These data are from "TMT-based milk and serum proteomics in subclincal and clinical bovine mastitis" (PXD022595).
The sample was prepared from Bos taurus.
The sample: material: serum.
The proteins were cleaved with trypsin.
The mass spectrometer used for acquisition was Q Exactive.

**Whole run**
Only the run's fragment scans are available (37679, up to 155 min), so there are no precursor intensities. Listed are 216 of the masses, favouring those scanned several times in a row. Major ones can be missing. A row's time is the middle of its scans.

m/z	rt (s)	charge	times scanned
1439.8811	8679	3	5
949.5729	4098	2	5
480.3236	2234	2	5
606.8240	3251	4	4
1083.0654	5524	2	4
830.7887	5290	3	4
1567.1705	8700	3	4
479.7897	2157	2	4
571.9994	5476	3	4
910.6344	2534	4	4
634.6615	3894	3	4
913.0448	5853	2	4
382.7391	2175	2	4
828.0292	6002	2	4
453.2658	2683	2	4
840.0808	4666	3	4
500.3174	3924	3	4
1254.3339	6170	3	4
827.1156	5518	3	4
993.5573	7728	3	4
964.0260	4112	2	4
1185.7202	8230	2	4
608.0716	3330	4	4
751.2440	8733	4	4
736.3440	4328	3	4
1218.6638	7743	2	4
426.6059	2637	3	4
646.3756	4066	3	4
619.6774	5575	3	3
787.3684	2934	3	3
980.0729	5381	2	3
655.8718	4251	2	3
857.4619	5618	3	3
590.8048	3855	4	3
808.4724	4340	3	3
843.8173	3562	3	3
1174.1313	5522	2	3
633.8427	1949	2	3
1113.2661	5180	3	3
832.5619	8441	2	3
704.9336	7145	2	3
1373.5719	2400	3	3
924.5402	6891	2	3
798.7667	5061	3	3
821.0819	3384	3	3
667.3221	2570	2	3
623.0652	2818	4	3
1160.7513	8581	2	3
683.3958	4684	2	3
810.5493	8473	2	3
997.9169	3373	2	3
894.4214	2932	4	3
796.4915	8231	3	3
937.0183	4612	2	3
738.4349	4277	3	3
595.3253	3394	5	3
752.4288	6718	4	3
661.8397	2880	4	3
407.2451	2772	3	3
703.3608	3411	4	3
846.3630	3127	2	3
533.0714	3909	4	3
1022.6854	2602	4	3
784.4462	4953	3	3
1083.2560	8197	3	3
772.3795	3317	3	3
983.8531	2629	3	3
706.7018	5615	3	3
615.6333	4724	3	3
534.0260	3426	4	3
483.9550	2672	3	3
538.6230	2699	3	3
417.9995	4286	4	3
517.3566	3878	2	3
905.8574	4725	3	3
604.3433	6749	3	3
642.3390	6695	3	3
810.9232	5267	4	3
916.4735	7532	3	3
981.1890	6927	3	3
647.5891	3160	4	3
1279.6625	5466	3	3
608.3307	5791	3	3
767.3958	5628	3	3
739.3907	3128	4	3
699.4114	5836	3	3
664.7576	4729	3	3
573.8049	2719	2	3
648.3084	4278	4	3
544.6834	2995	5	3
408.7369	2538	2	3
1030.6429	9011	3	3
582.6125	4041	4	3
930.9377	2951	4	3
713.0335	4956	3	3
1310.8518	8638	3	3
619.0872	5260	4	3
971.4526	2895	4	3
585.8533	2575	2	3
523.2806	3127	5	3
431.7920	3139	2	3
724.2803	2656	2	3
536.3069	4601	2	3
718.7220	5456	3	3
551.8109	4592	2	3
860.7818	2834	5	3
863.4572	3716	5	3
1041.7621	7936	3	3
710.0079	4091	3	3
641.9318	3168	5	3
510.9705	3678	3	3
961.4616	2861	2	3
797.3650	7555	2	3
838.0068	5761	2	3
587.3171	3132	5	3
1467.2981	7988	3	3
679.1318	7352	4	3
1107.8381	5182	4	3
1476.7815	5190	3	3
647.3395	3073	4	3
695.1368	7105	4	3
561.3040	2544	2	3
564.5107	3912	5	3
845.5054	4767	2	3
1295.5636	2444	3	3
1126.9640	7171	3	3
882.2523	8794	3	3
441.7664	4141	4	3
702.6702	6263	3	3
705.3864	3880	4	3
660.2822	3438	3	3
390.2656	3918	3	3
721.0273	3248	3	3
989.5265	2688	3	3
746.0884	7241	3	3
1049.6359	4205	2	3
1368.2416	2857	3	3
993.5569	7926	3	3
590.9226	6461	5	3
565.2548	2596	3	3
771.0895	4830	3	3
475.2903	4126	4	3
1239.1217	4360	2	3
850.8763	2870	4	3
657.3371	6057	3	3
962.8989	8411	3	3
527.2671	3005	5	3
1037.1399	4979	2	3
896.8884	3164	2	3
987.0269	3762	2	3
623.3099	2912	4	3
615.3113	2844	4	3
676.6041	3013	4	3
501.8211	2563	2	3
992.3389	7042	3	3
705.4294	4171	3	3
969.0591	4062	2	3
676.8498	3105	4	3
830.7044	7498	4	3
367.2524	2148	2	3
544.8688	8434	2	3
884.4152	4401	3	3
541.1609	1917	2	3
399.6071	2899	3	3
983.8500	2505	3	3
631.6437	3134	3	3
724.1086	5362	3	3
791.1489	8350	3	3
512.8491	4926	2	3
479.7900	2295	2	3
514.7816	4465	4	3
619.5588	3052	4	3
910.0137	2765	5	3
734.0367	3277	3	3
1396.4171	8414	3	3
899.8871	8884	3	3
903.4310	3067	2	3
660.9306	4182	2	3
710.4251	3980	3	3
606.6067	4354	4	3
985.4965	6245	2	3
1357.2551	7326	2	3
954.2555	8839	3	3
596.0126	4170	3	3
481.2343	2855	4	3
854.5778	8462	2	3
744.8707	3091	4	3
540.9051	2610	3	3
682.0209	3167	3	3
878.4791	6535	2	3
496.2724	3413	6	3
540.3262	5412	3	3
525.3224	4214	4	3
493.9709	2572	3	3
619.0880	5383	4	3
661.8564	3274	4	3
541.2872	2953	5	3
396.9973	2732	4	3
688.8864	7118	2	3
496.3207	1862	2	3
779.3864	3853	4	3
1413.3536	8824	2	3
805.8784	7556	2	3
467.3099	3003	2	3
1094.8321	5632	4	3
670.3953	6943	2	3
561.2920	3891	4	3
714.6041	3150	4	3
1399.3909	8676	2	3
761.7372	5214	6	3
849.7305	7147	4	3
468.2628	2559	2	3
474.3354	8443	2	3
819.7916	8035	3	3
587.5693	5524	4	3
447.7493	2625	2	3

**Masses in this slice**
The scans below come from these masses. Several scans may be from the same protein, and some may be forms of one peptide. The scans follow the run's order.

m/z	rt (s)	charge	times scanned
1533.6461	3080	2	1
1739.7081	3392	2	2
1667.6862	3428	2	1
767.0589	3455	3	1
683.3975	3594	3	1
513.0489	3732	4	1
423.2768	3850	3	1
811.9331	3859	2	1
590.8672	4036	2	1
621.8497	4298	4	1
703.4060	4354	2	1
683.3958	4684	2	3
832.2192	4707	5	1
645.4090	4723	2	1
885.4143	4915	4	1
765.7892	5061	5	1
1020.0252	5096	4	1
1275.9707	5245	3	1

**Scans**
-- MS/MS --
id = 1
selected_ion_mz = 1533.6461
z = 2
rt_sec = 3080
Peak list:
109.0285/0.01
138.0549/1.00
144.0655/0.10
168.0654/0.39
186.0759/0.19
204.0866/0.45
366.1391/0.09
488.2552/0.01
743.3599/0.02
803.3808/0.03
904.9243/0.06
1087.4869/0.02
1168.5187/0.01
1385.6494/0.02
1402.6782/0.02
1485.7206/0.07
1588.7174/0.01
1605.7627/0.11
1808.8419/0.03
Sequence: no reliable match

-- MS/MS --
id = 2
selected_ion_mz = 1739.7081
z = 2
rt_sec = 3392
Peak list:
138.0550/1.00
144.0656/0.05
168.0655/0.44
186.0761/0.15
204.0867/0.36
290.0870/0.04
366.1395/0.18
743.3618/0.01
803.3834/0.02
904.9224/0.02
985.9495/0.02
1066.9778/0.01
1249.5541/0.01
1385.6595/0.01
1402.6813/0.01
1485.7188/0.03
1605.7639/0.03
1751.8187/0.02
Sequence: unassigned

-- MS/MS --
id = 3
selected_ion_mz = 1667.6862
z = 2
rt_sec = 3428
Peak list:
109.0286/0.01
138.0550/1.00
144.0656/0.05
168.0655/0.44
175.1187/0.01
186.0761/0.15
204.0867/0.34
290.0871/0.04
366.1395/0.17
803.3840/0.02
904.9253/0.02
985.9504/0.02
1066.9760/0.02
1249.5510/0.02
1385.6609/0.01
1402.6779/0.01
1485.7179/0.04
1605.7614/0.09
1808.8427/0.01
Sequence: no peptide assigned

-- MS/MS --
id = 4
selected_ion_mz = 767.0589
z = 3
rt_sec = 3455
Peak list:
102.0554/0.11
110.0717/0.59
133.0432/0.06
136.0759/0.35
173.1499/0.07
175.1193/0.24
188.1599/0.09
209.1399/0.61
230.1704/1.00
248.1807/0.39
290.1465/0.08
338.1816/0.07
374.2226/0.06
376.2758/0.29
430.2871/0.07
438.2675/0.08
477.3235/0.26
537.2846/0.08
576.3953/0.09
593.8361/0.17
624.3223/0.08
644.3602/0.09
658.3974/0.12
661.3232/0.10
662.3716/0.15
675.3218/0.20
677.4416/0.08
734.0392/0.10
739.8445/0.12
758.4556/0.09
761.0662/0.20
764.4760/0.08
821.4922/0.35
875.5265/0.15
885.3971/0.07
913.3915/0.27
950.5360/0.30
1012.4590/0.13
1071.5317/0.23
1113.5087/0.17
Sequence: [TMT6plex]-GSYSC[Carbamidomethyl]EVTHERSTVTK[TMT6plex] 0.75
Marked peaks: 230.1704 (intact tag) | 110.0717 (imm. H) | 136.0759 (imm. Y) | 376.2758 (y1) | 913.3915 (b6) | 477.3235 (y2) | 761.0662 (p-H2O(3+)) | 1113.5087 (b8) | 593.8361 (y8(2+)) | 1012.4590 (b7) | 102.0554 (imm. E) | 644.3602 (y9(2+)) | 576.3953 (y3) | 764.4760 (y5) | 677.4416 (y4) | 624.3223 (b4) | 537.2846 (b3) | 885.3971 (a6) | 338.1816 (internal-VTH) | 374.2226 (b2) | 133.0432 (imm. C(cam))

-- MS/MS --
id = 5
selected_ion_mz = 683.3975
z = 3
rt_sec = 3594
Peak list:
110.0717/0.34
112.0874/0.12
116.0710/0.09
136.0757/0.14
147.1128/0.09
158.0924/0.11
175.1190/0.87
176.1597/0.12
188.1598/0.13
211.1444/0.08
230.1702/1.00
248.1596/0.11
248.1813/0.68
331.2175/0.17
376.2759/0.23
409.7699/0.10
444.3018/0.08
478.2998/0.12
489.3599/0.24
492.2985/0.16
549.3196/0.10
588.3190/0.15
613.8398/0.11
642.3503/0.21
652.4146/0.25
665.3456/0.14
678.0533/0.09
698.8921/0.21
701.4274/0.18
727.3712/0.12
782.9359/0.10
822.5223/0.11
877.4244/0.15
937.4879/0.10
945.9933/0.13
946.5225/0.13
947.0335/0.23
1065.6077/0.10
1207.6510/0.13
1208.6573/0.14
Sequence: [TMT6plex]-C[Carbamidomethyl]K[TMT6plex]VHNEGLPAPIVR 0.99
Source protein: Ig-like domain-containing protein (A0A3Q1M3L6)
Marked peaks: 230.1702 (intact tag) | 175.1190 (y1) | 110.0717 (imm. H) | 652.4146 (y6) | 698.8921 (b8(2+)) | 642.3503 (b7(2+)) | 492.2985 (b4(2+)) | 1208.6573 (b6-H2O) | 478.2998 (internal-PAPIV) | 112.0874 (imm. R-NH3) | 822.5223 (y8) | 158.0924 (y1-NH3) | 613.8398 (b6(2+)) | 549.3196 (b5(2+)) | 1065.6077 (y10) | 782.9359 (b10(2+))

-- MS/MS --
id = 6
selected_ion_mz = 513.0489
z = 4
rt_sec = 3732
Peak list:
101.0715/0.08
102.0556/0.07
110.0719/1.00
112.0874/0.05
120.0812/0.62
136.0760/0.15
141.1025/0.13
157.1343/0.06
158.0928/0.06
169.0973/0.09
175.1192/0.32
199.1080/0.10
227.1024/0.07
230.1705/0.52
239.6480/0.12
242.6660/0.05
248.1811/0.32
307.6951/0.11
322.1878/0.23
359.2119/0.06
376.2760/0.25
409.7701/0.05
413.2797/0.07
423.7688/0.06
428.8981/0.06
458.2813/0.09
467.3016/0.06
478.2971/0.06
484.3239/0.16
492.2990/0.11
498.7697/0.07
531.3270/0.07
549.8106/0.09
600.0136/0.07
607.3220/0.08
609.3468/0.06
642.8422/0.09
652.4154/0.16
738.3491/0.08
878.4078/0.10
Relative to scan 5, the neutral mass is about 1.00 Da heavier. Recurring here: that scan's b4(2+), y1 and y6. Moved by the same mass, divided by the ion's charge: that scan's b5(2+) to 549.8106, b7(2+) to 642.8422.
Sequence: [TMT6plex]-C[Carbamidomethyl]K[TMT6plex]VHN[Deamidated]EGLPAPIVR 0.98
Source protein: Ig-like domain-containing protein (A0A3Q1M3L6)
Marked peaks: 110.0719 (imm. H) | 230.1705 (intact tag) | 175.1192 (y1) | 484.3239 (y4) | 652.4154 (y6) | 492.2990 (b4(2+)) | 642.8422 (b7(2+)) | 549.8106 (b5(2+)) | 102.0556 (imm. E) | 423.7688 (b3(2+)) | 158.0928 (y1-NH3) | 428.8981 (b7(3+)) | 467.3016 (y4-NH3) | 112.0874 (imm. R-NH3) | 242.6660 (y4(2+))

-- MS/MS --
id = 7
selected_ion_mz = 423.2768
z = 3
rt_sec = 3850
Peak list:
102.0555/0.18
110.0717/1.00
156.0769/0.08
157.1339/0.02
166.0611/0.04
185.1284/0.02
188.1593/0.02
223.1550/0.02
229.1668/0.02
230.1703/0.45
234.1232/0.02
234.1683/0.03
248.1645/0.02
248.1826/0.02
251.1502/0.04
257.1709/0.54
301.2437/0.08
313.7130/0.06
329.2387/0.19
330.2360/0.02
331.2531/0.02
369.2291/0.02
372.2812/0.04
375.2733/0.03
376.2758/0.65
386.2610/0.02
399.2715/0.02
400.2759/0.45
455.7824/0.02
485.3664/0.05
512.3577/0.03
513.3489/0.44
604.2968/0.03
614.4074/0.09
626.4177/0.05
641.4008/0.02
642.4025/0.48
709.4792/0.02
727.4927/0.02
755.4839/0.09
Sequence: [TMT6plex]-VALELHK[TMT6plex] 0.98
Source protein: Sushi domain-containing protein (G3N0S9)
Marked peaks: 110.0717 (imm. H) | 376.2758 (y1) | 257.1709 (y2(2+)) | 642.4025 (b4) | 230.1703 (intact tag) | 400.2759 (b2) | 329.2387 (b1) | 102.0555 (imm. E) | 755.4839 (b5) | 614.4074 (a4) | 301.2437 (a1) | 313.7130 (y3(2+)) | 485.3664 (a3) | 626.4177 (y3) | 251.1502 (internal-LH) | 372.2812 (a2) | 727.4927 (a5) | 223.1550 (internal-LH-CO) | 185.1284 (internal-AL) | 157.1339 (internal-AL-CO) | 369.2291 (y4-H2O(2+))

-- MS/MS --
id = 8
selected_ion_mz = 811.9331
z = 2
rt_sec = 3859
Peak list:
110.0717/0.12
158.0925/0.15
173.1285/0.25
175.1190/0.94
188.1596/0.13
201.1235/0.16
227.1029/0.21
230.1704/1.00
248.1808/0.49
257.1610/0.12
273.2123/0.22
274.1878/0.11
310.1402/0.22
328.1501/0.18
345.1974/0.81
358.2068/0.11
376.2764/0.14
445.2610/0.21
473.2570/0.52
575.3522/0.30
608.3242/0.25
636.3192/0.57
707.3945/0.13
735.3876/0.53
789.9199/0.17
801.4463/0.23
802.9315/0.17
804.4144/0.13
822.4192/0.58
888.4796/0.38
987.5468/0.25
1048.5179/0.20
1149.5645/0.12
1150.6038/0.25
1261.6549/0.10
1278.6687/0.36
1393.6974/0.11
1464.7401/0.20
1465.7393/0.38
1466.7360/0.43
Sequence: [TMT6plex]-DQYVSPETVTVR 0.99
Source protein: Sushi domain-containing protein (G3N0S9)
Marked peaks: 230.1704 (intact tag) | 175.1190 (y1) | 345.1974 (b1) | 822.4192 (b5) | 636.3192 (b3) | 735.3876 (b4) | 473.2570 (b2) | 888.4796 (y8) | 1278.6687 (y11) | 575.3522 (y5) | 987.5468 (y9) | 1150.6038 (y10) | 173.1285 (internal-TV-CO) | 608.3242 (a3) | 801.4463 (y7) | 310.1402 (internal-PET-H2O) | 445.2610 (a2) | 227.1029 (internal-PE) | 1048.5179 (b7) | 328.1501 (internal-PET) | 802.9315 (p-H2O(2+)) | 201.1235 (internal-TV) | 158.0925 (y1-NH3) | 707.3945 (a4) | 804.4144 (b5-H2O) | 257.1610 (y2-NH3) | 1149.5645 (b8) | 274.1878 (y2) | 358.2068 (y3-NH3)

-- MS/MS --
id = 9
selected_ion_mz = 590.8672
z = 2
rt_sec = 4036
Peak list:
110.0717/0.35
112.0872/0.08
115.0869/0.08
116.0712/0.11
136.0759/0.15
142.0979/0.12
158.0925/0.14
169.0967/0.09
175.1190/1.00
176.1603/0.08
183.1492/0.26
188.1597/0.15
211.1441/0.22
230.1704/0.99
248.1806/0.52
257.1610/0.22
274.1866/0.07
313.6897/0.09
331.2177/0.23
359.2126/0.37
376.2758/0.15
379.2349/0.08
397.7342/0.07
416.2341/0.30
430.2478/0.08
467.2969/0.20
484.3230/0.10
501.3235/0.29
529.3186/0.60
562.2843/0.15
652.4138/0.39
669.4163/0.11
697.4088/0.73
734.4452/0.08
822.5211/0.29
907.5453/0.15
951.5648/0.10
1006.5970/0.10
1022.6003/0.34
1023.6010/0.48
Against scan 5, this peptide measures about 867.45 Da lighter. Shared peaks include scan 5's y1, y6 and y8.
Sequence: [TMT6plex]-EGLPAPIVR 0.99
Source protein: Ig-like domain-containing protein (A0A3Q1M3L6)
Marked peaks: 175.1190 (y1) | 230.1704 (intact tag) | 697.4088 (b5) | 529.3186 (b3) | 652.4138 (y6) | 359.2126 (b1) | 416.2341 (b2) | 822.5211 (y8) | 501.3235 (a3) | 183.1492 (internal-LP-CO) | 331.2177 (a1) | 211.1441 (internal-LP) | 257.1610 (y2-NH3) | 467.2969 (y4-NH3) | 907.5453 (b7) | 158.0925 (y1-NH3) | 669.4163 (a5) | 484.3230 (y4) | 169.0967 (internal-PA) | 379.2349 (internal-LPAP) | 112.0872 (imm. R-NH3) | 274.1866 (y2)

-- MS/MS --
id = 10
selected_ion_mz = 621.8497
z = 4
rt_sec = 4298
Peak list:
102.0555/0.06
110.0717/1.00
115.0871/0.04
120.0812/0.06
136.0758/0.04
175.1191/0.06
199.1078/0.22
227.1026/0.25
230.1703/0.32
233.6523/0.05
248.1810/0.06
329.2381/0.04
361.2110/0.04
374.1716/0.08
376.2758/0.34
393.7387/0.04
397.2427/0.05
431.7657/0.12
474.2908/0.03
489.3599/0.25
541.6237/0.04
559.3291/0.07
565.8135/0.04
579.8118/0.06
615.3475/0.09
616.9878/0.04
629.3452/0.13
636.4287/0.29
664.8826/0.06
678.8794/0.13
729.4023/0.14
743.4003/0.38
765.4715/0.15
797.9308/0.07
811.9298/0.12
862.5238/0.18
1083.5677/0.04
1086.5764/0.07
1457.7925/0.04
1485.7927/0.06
Sequence: [TMT6plex]-VTEARPGSMVVEHPEFLK[TMT6plex] 0.99
Source protein: Gelsolin (GSN, F1N1I6)
Marked peaks: 110.0717 (imm. H) | 743.4003 (b12(2+)) | 376.2758 (y1) | 230.1703 (intact tag) | 636.4287 (y3) | 227.1026 (internal-PE) | 489.3599 (y2) | 199.1078 (internal-PE-CO) | 862.5238 (y5) | 765.4715 (y4) | 729.4023 (y10(2+)) | 678.8794 (b11(2+)) | 629.3452 (b10(2+)) | 431.7657 (y5(2+)) | 811.9298 (b13(2+)) | 374.1716 (internal-PEF) | 559.3291 (b3) | 579.8118 (b9(2+)) | 1485.7927 (b12) | 102.0555 (imm. E) | 120.0812 (imm. F) | 329.2381 (b1) | 541.6237 (b13(3+)) | 393.7387 (b5(2+)) | 616.9878 (b15(3+)) | 1457.7925 (y10)

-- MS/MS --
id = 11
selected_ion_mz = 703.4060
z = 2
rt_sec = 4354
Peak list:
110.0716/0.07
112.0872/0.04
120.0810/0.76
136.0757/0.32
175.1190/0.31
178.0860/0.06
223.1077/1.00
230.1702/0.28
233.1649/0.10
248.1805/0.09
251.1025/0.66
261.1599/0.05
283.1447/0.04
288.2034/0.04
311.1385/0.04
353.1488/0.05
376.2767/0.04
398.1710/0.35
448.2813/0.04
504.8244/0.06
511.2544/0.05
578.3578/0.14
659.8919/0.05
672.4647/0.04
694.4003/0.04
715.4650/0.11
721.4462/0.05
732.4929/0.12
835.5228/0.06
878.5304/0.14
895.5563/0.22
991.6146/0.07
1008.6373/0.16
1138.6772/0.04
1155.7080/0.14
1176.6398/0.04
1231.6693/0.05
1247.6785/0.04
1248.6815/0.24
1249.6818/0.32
Sequence: SYFLYSK[TMT6plex]LR 0.99
Source protein: Ig-like domain-containing protein (A0A3Q1M3L6)
Marked peaks: 223.1077 (a2) | 120.0810 (imm. F) | 251.1025 (b2) | 398.1710 (b3) | 136.0757 (imm. Y) | 175.1190 (y1) | 230.1702 (intact tag) | 895.5563 (y5) | 1008.6373 (y6) | 578.3578 (y7(2+)) | 1155.7080 (y7) | 878.5304 (y5-NH3) | 732.4929 (y4) | 715.4650 (y4-NH3) | 233.1649 (internal-FL-CO) | 991.6146 (y6-NH3) | 504.8244 (y6(2+)) | 511.2544 (b4) | 659.8919 (y8(2+)) | 261.1599 (internal-FL) | 721.4462 (internal-LYSK[TMT6plex]) | 112.0872 (imm. R-NH3) | 694.4003 (p-H2O(2+)) | 288.2034 (y2) | 283.1447 (internal-YF-CO) | 448.2813 (y5(2+)) | 1138.6772 (y7-NH3) | 311.1385 (internal-YF)

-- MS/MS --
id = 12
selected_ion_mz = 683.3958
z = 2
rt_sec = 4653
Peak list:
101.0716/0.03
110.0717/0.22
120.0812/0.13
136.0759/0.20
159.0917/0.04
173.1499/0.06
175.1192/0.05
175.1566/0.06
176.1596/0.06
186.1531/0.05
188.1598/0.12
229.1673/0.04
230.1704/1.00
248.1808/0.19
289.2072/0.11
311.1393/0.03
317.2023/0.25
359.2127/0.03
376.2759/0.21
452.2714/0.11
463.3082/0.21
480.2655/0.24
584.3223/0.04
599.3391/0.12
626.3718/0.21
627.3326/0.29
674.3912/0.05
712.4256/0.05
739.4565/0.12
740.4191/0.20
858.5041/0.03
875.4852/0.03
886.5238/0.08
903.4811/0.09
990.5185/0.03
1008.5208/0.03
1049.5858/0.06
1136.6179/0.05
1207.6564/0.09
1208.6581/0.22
Sequence: [TMT6plex]-SYFLYSK[TMT6plex] 0.99
Source protein: Ig-like domain-containing protein (A0A3Q1M3L6)
Marked peaks: 230.1704 (intact tag) | 627.3326 (b3) | 317.2023 (b1) | 480.2655 (b2) | 376.2759 (y1) | 463.3082 (y2) | 626.3718 (y3) | 740.4191 (b4) | 136.0759 (imm. Y) | 120.0812 (imm. F) | 599.3391 (a3) | 739.4565 (y4) | 452.2714 (a2) | 289.2072 (a1) | 903.4811 (b5) | 886.5238 (y5) | 1049.5858 (y6) | 712.4256 (a4) | 674.3912 (p-H2O(2+)) | 990.5185 (b6) | 311.1393 (internal-YF) | 875.4852 (a5)

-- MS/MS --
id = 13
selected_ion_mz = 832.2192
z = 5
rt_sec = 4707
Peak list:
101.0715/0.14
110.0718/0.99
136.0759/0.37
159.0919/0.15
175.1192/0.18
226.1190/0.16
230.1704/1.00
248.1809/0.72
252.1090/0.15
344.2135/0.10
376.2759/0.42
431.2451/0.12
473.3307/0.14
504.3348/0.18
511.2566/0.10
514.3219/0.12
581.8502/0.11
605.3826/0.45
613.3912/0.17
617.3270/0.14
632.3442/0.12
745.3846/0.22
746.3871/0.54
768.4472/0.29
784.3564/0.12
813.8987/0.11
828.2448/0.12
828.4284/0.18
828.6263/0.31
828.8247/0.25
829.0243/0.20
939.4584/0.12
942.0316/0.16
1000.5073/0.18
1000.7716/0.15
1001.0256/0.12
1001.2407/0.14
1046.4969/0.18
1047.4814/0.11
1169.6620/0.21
Sequence: [TMT6plex]-NSWQEGDTYTC[Carbamidomethyl]VVM[Oxidation]HEALHNHYTQK[TMT6plex]STSK[TMT6plex] selected as M+2 0.40
Source protein: Ig-like domain-containing protein (A0A3Q1M3L6), if the peptide is right
Marked peaks: 230.1704 (intact tag) | 110.0718 (imm. H) | 746.3871 (b4 M+1) | 376.2759 (y1) | 136.0759 (imm. Y) | 745.3846 (b4) | 159.0919 (imm. W) | 617.3270 (b3) | 101.0715 (imm. Q) | 431.2451 (b2) | 344.2135 (b1)

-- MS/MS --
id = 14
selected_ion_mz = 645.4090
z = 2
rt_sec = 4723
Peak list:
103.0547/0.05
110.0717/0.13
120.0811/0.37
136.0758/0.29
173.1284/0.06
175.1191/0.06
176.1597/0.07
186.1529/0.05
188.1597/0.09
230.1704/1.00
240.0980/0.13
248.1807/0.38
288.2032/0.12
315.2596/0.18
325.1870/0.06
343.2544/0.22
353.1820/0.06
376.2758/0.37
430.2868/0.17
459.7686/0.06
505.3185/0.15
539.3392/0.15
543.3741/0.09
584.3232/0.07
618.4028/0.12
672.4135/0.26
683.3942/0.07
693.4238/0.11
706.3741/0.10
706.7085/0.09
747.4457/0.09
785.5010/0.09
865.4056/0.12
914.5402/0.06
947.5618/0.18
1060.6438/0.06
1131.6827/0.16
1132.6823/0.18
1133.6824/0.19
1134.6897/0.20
Sequence: [TMT6plex]-LSLEIEK[TMT6plex] 0.99
Source protein: Sushi domain-containing protein (G3N0S9)
Marked peaks: 230.1704 (intact tag) | 376.2758 (y1) | 672.4135 (b4) | 343.2544 (b1) | 947.5618 (y6) | 315.2596 (a1) | 430.2868 (b2) | 505.3185 (y2) | 618.4028 (y3) | 785.5010 (b5) | 747.4457 (y4) | 543.3741 (b3) | 914.5402 (b6)

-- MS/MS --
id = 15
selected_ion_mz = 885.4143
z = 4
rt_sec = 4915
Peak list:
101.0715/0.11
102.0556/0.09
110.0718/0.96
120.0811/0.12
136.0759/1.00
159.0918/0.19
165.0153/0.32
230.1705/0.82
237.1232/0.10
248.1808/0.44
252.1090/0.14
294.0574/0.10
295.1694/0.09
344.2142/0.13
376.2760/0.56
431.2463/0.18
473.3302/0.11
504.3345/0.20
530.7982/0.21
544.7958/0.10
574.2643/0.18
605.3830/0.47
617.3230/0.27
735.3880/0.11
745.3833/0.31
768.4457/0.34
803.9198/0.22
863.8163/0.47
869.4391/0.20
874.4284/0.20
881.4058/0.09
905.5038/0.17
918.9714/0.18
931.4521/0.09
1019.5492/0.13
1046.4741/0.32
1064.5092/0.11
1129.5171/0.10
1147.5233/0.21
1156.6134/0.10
Sequence: no confident match

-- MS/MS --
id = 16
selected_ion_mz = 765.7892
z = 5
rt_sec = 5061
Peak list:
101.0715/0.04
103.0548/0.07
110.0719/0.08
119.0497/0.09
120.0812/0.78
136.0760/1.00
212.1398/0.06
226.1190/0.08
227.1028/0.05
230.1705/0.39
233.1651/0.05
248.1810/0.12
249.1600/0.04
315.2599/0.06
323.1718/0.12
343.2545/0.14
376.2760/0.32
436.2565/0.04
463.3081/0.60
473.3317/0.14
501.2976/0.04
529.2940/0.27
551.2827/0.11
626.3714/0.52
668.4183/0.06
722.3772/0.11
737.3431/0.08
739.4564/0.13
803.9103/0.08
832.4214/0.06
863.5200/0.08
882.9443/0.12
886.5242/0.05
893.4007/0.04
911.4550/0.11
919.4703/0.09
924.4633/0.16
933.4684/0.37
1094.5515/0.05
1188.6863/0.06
Relative to scan 12, the neutral mass is about 2459.13 Da heavier. Shared peaks include scan 12's y1, y2, y3, y4 and y5.
Sequence: [TMT6plex]-NGQPESEDK[TMT6plex]YGTTPPQLDADSSYFLYSK[TMT6plex] 0.90
Source protein: Ig-like domain-containing protein (A0A3Q1M3L6)
Marked peaks: 136.0760 (imm. Y) | 120.0812 (imm. F) | 463.3081 (y2) | 626.3714 (y3) | 230.1705 (intact tag) | 933.4684 (b13(2+)) | 376.2760 (y1) | 529.2940 (b3) | 924.4633 (b13-H2O(2+)) | 739.4564 (y4) | 323.1718 (internal-PPQ) | 882.9443 (b12(2+)) | 551.2827 (internal-PPQLD) | 722.3772 (b9(2+)) | 226.1190 (internal-QP) | 803.9103 (b10(2+)) | 832.4214 (b11(2+)) | 227.1028 (internal-PE) | 1094.5515 (b16(2+)) | 886.5242 (y5) | 436.2565 (internal-PPQL) | 501.2976 (a3) | 101.0715 (imm. Q)

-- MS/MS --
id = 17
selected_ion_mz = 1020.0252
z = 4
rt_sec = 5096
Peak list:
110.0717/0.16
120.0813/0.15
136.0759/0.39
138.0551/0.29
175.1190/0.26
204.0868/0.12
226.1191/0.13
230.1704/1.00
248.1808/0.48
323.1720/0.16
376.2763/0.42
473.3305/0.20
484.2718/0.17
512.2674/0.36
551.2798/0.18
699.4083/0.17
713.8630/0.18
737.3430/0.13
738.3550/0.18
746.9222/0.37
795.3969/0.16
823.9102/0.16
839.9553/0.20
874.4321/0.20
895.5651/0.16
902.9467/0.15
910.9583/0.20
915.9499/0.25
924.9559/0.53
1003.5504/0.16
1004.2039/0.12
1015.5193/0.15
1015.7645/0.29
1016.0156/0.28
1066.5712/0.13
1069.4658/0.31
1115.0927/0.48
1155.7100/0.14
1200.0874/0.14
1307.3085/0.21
Sequence: [TMT6plex]-N[Ammonia-loss]GQPESEDK[TMT6plex]YGTTPPQLDADSSYFLYSK[TMT6plex]LR 0.30; alternatively [TMT6plex]-NGQ[Ammonia-loss]PESEDK[TMT6plex]YGTTPPQLDADSSYFLYSK[TMT6plex]LR 0.10
The site of the modification is ambiguous.
Source protein: Ig-like domain-containing protein (A0A3Q1M3L6), if the peptide is right
Marked peaks (best match): 230.1704 (intact tag) | 924.9559 (b13(2+)) | 1115.0927 (y17(2+)) | 136.0759 (imm. Y) | 746.9222 (y10(2+)) | 512.2674 (b3) | 1069.4658 (b8) | 1015.7645 (p-NH3(4+)) | 1016.0156 (p-NH3(4+) M+1) | 175.1190 (y1) | 915.9499 (b13-H2O(2+)) | 839.9553 (y12(2+)) | 874.4321 (b12(2+)) | 713.8630 (b9(2+)) | 551.2798 (internal-PPQLD) | 484.2718 (a3) | 895.5651 (y5) | 323.1720 (internal-PPQ) | 795.3969 (b10(2+)) | 823.9102 (b11(2+)) | 1003.5504 (y22(3+)) | 1015.5193 (p-H2O(4+)) | 120.0813 (imm. F) | 1200.0874 (b18(2+)) | 1155.7100 (y7) | 226.1191 (internal-QP) | 1066.5712 (y16(2+))

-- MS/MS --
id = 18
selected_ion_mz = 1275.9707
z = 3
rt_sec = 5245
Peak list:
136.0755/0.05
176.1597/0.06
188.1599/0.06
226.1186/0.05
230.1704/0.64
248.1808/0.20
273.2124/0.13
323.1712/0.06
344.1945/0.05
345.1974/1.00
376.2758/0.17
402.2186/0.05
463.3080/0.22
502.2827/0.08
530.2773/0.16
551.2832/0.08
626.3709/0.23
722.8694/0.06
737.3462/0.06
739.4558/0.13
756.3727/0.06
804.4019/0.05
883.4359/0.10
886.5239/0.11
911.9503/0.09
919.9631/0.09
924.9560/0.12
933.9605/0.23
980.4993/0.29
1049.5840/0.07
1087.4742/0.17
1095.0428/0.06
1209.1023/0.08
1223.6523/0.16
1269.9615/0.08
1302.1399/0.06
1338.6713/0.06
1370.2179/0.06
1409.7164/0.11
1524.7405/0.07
Relative to scan 16, this peptide measures about 0.98 Da heavier. Recurring here: scan 16's y1, y2, y3, y4 and y5. Shifted by that mass, divided by the ion's charge: that scan's b3 to 530.2773, b9(2+) to 722.8694, b10(2+) to 804.4019, b12(2+) to 883.4359, b13(2+) to 933.9605.
Sequence: [TMT6plex]-N[Deamidated]GQPESEDK[TMT6plex]YGTTPPQLDADSSYFLYSK[TMT6plex] 0.99
Source protein: Ig-like domain-containing protein (A0A3Q1M3L6)
Marked peaks: 345.1974 (b1) | 230.1704 (intact tag) | 980.4993 (y15(2+)) | 626.3709 (y3) | 933.9605 (b13(2+)) | 463.3080 (y2) | 1087.4742 (b8) | 376.2758 (y1) | 530.2773 (b3) | 1223.6523 (y8) | 739.4558 (y4) | 924.9560 (b13-H2O(2+)) | 1409.7164 (y10) | 886.5239 (y5) | 883.4359 (b12(2+)) | 551.2832 (internal-PPQLD) | 1209.1023 (b18(2+)) | 502.2827 (a3) | 1269.9615 (p-H2O(3+)) | 1524.7405 (y11) | 1049.5840 (y6) | 323.1712 (internal-PPQ) | 756.3727 (b5) | 1095.0428 (b16(2+)) | 722.8694 (b9(2+)) | 1338.6713 (y9) | 1370.2179 (y20(2+)) | 1302.1399 (b20(2+)) | 226.1186 (internal-QP) | 804.4019 (b10(2+)) | 136.0755 (imm. Y) | 402.2186 (b2)

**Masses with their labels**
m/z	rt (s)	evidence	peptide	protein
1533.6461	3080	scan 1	unassigned	-
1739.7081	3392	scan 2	unassigned	-
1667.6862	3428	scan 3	unassigned	-
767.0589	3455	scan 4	[TMT6plex]-GSYSC[Carbamidomethyl]EVTHERSTVTK[TMT6plex] (uncertain)	-
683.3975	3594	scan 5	[TMT6plex]-C[Carbamidomethyl]K[TMT6plex]VHNEGLPAPIVR	Ig-like domain-containing protein (A0A3Q1M3L6)
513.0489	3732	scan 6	[TMT6plex]-C[Carbamidomethyl]K[TMT6plex]VHN[Deamidated]EGLPAPIVR	Ig-like domain-containing protein (A0A3Q1M3L6)
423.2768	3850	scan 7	[TMT6plex]-VALELHK[TMT6plex]	Sushi domain-containing protein (G3N0S9)
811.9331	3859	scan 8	[TMT6plex]-DQYVSPETVTVR	Sushi domain-containing protein (G3N0S9)
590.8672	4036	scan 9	[TMT6plex]-EGLPAPIVR	Ig-like domain-containing protein (A0A3Q1M3L6)
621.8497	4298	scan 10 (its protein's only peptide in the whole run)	[TMT6plex]-VTEARPGSMVVEHPEFLK[TMT6plex]	GSN (rests on one peptide)
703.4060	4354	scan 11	SYFLYSK[TMT6plex]LR	Ig-like domain-containing protein (A0A3Q1M3L6)
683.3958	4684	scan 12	[TMT6plex]-SYFLYSK[TMT6plex]	Ig-like domain-containing protein (A0A3Q1M3L6)
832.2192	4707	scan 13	[TMT6plex]-NSWQEGDTYTC[Carbamidomethyl]VVM[Oxidation]HEALHNHYTQK[TMT6plex]STSK[TMT6plex] selected as M+2 (only a guess)	Ig-like domain-containing protein (A0A3Q1M3L6), if the peptide is right
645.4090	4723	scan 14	[TMT6plex]-LSLEIEK[TMT6plex]	Sushi domain-containing protein (G3N0S9)
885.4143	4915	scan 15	unassigned	-
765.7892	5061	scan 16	[TMT6plex]-NGQPESEDK[TMT6plex]YGTTPPQLDADSSYFLYSK[TMT6plex]	Ig-like domain-containing protein (A0A3Q1M3L6)
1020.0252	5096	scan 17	[TMT6plex]-N[Ammonia-loss]GQPESEDK[TMT6plex]YGTTPPQLDADSSYFLYSK[TMT6plex]LR (only a guess)	Ig-like domain-containing protein (A0A3Q1M3L6), if the peptide is right
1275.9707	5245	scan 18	[TMT6plex]-N[Deamidated]GQPESEDK[TMT6plex]YGTTPPQLDADSSYFLYSK[TMT6plex]	Ig-like domain-containing protein (A0A3Q1M3L6)

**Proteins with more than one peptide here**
- Scans 5, 6, 9, 11, 12, 16 and 18: 5 peptides of Ig-like domain-containing protein (A0A3Q1M3L6). These scans cover residues 227-240 and 290-319 of its 425 residues. Scans 13 and 17 may belong here too.
- Scans 7, 8 and 14: 3 peptides of Sushi domain-containing protein (G3N0S9). These scans cover residues 100-111 and 168-181 of its 192 residues.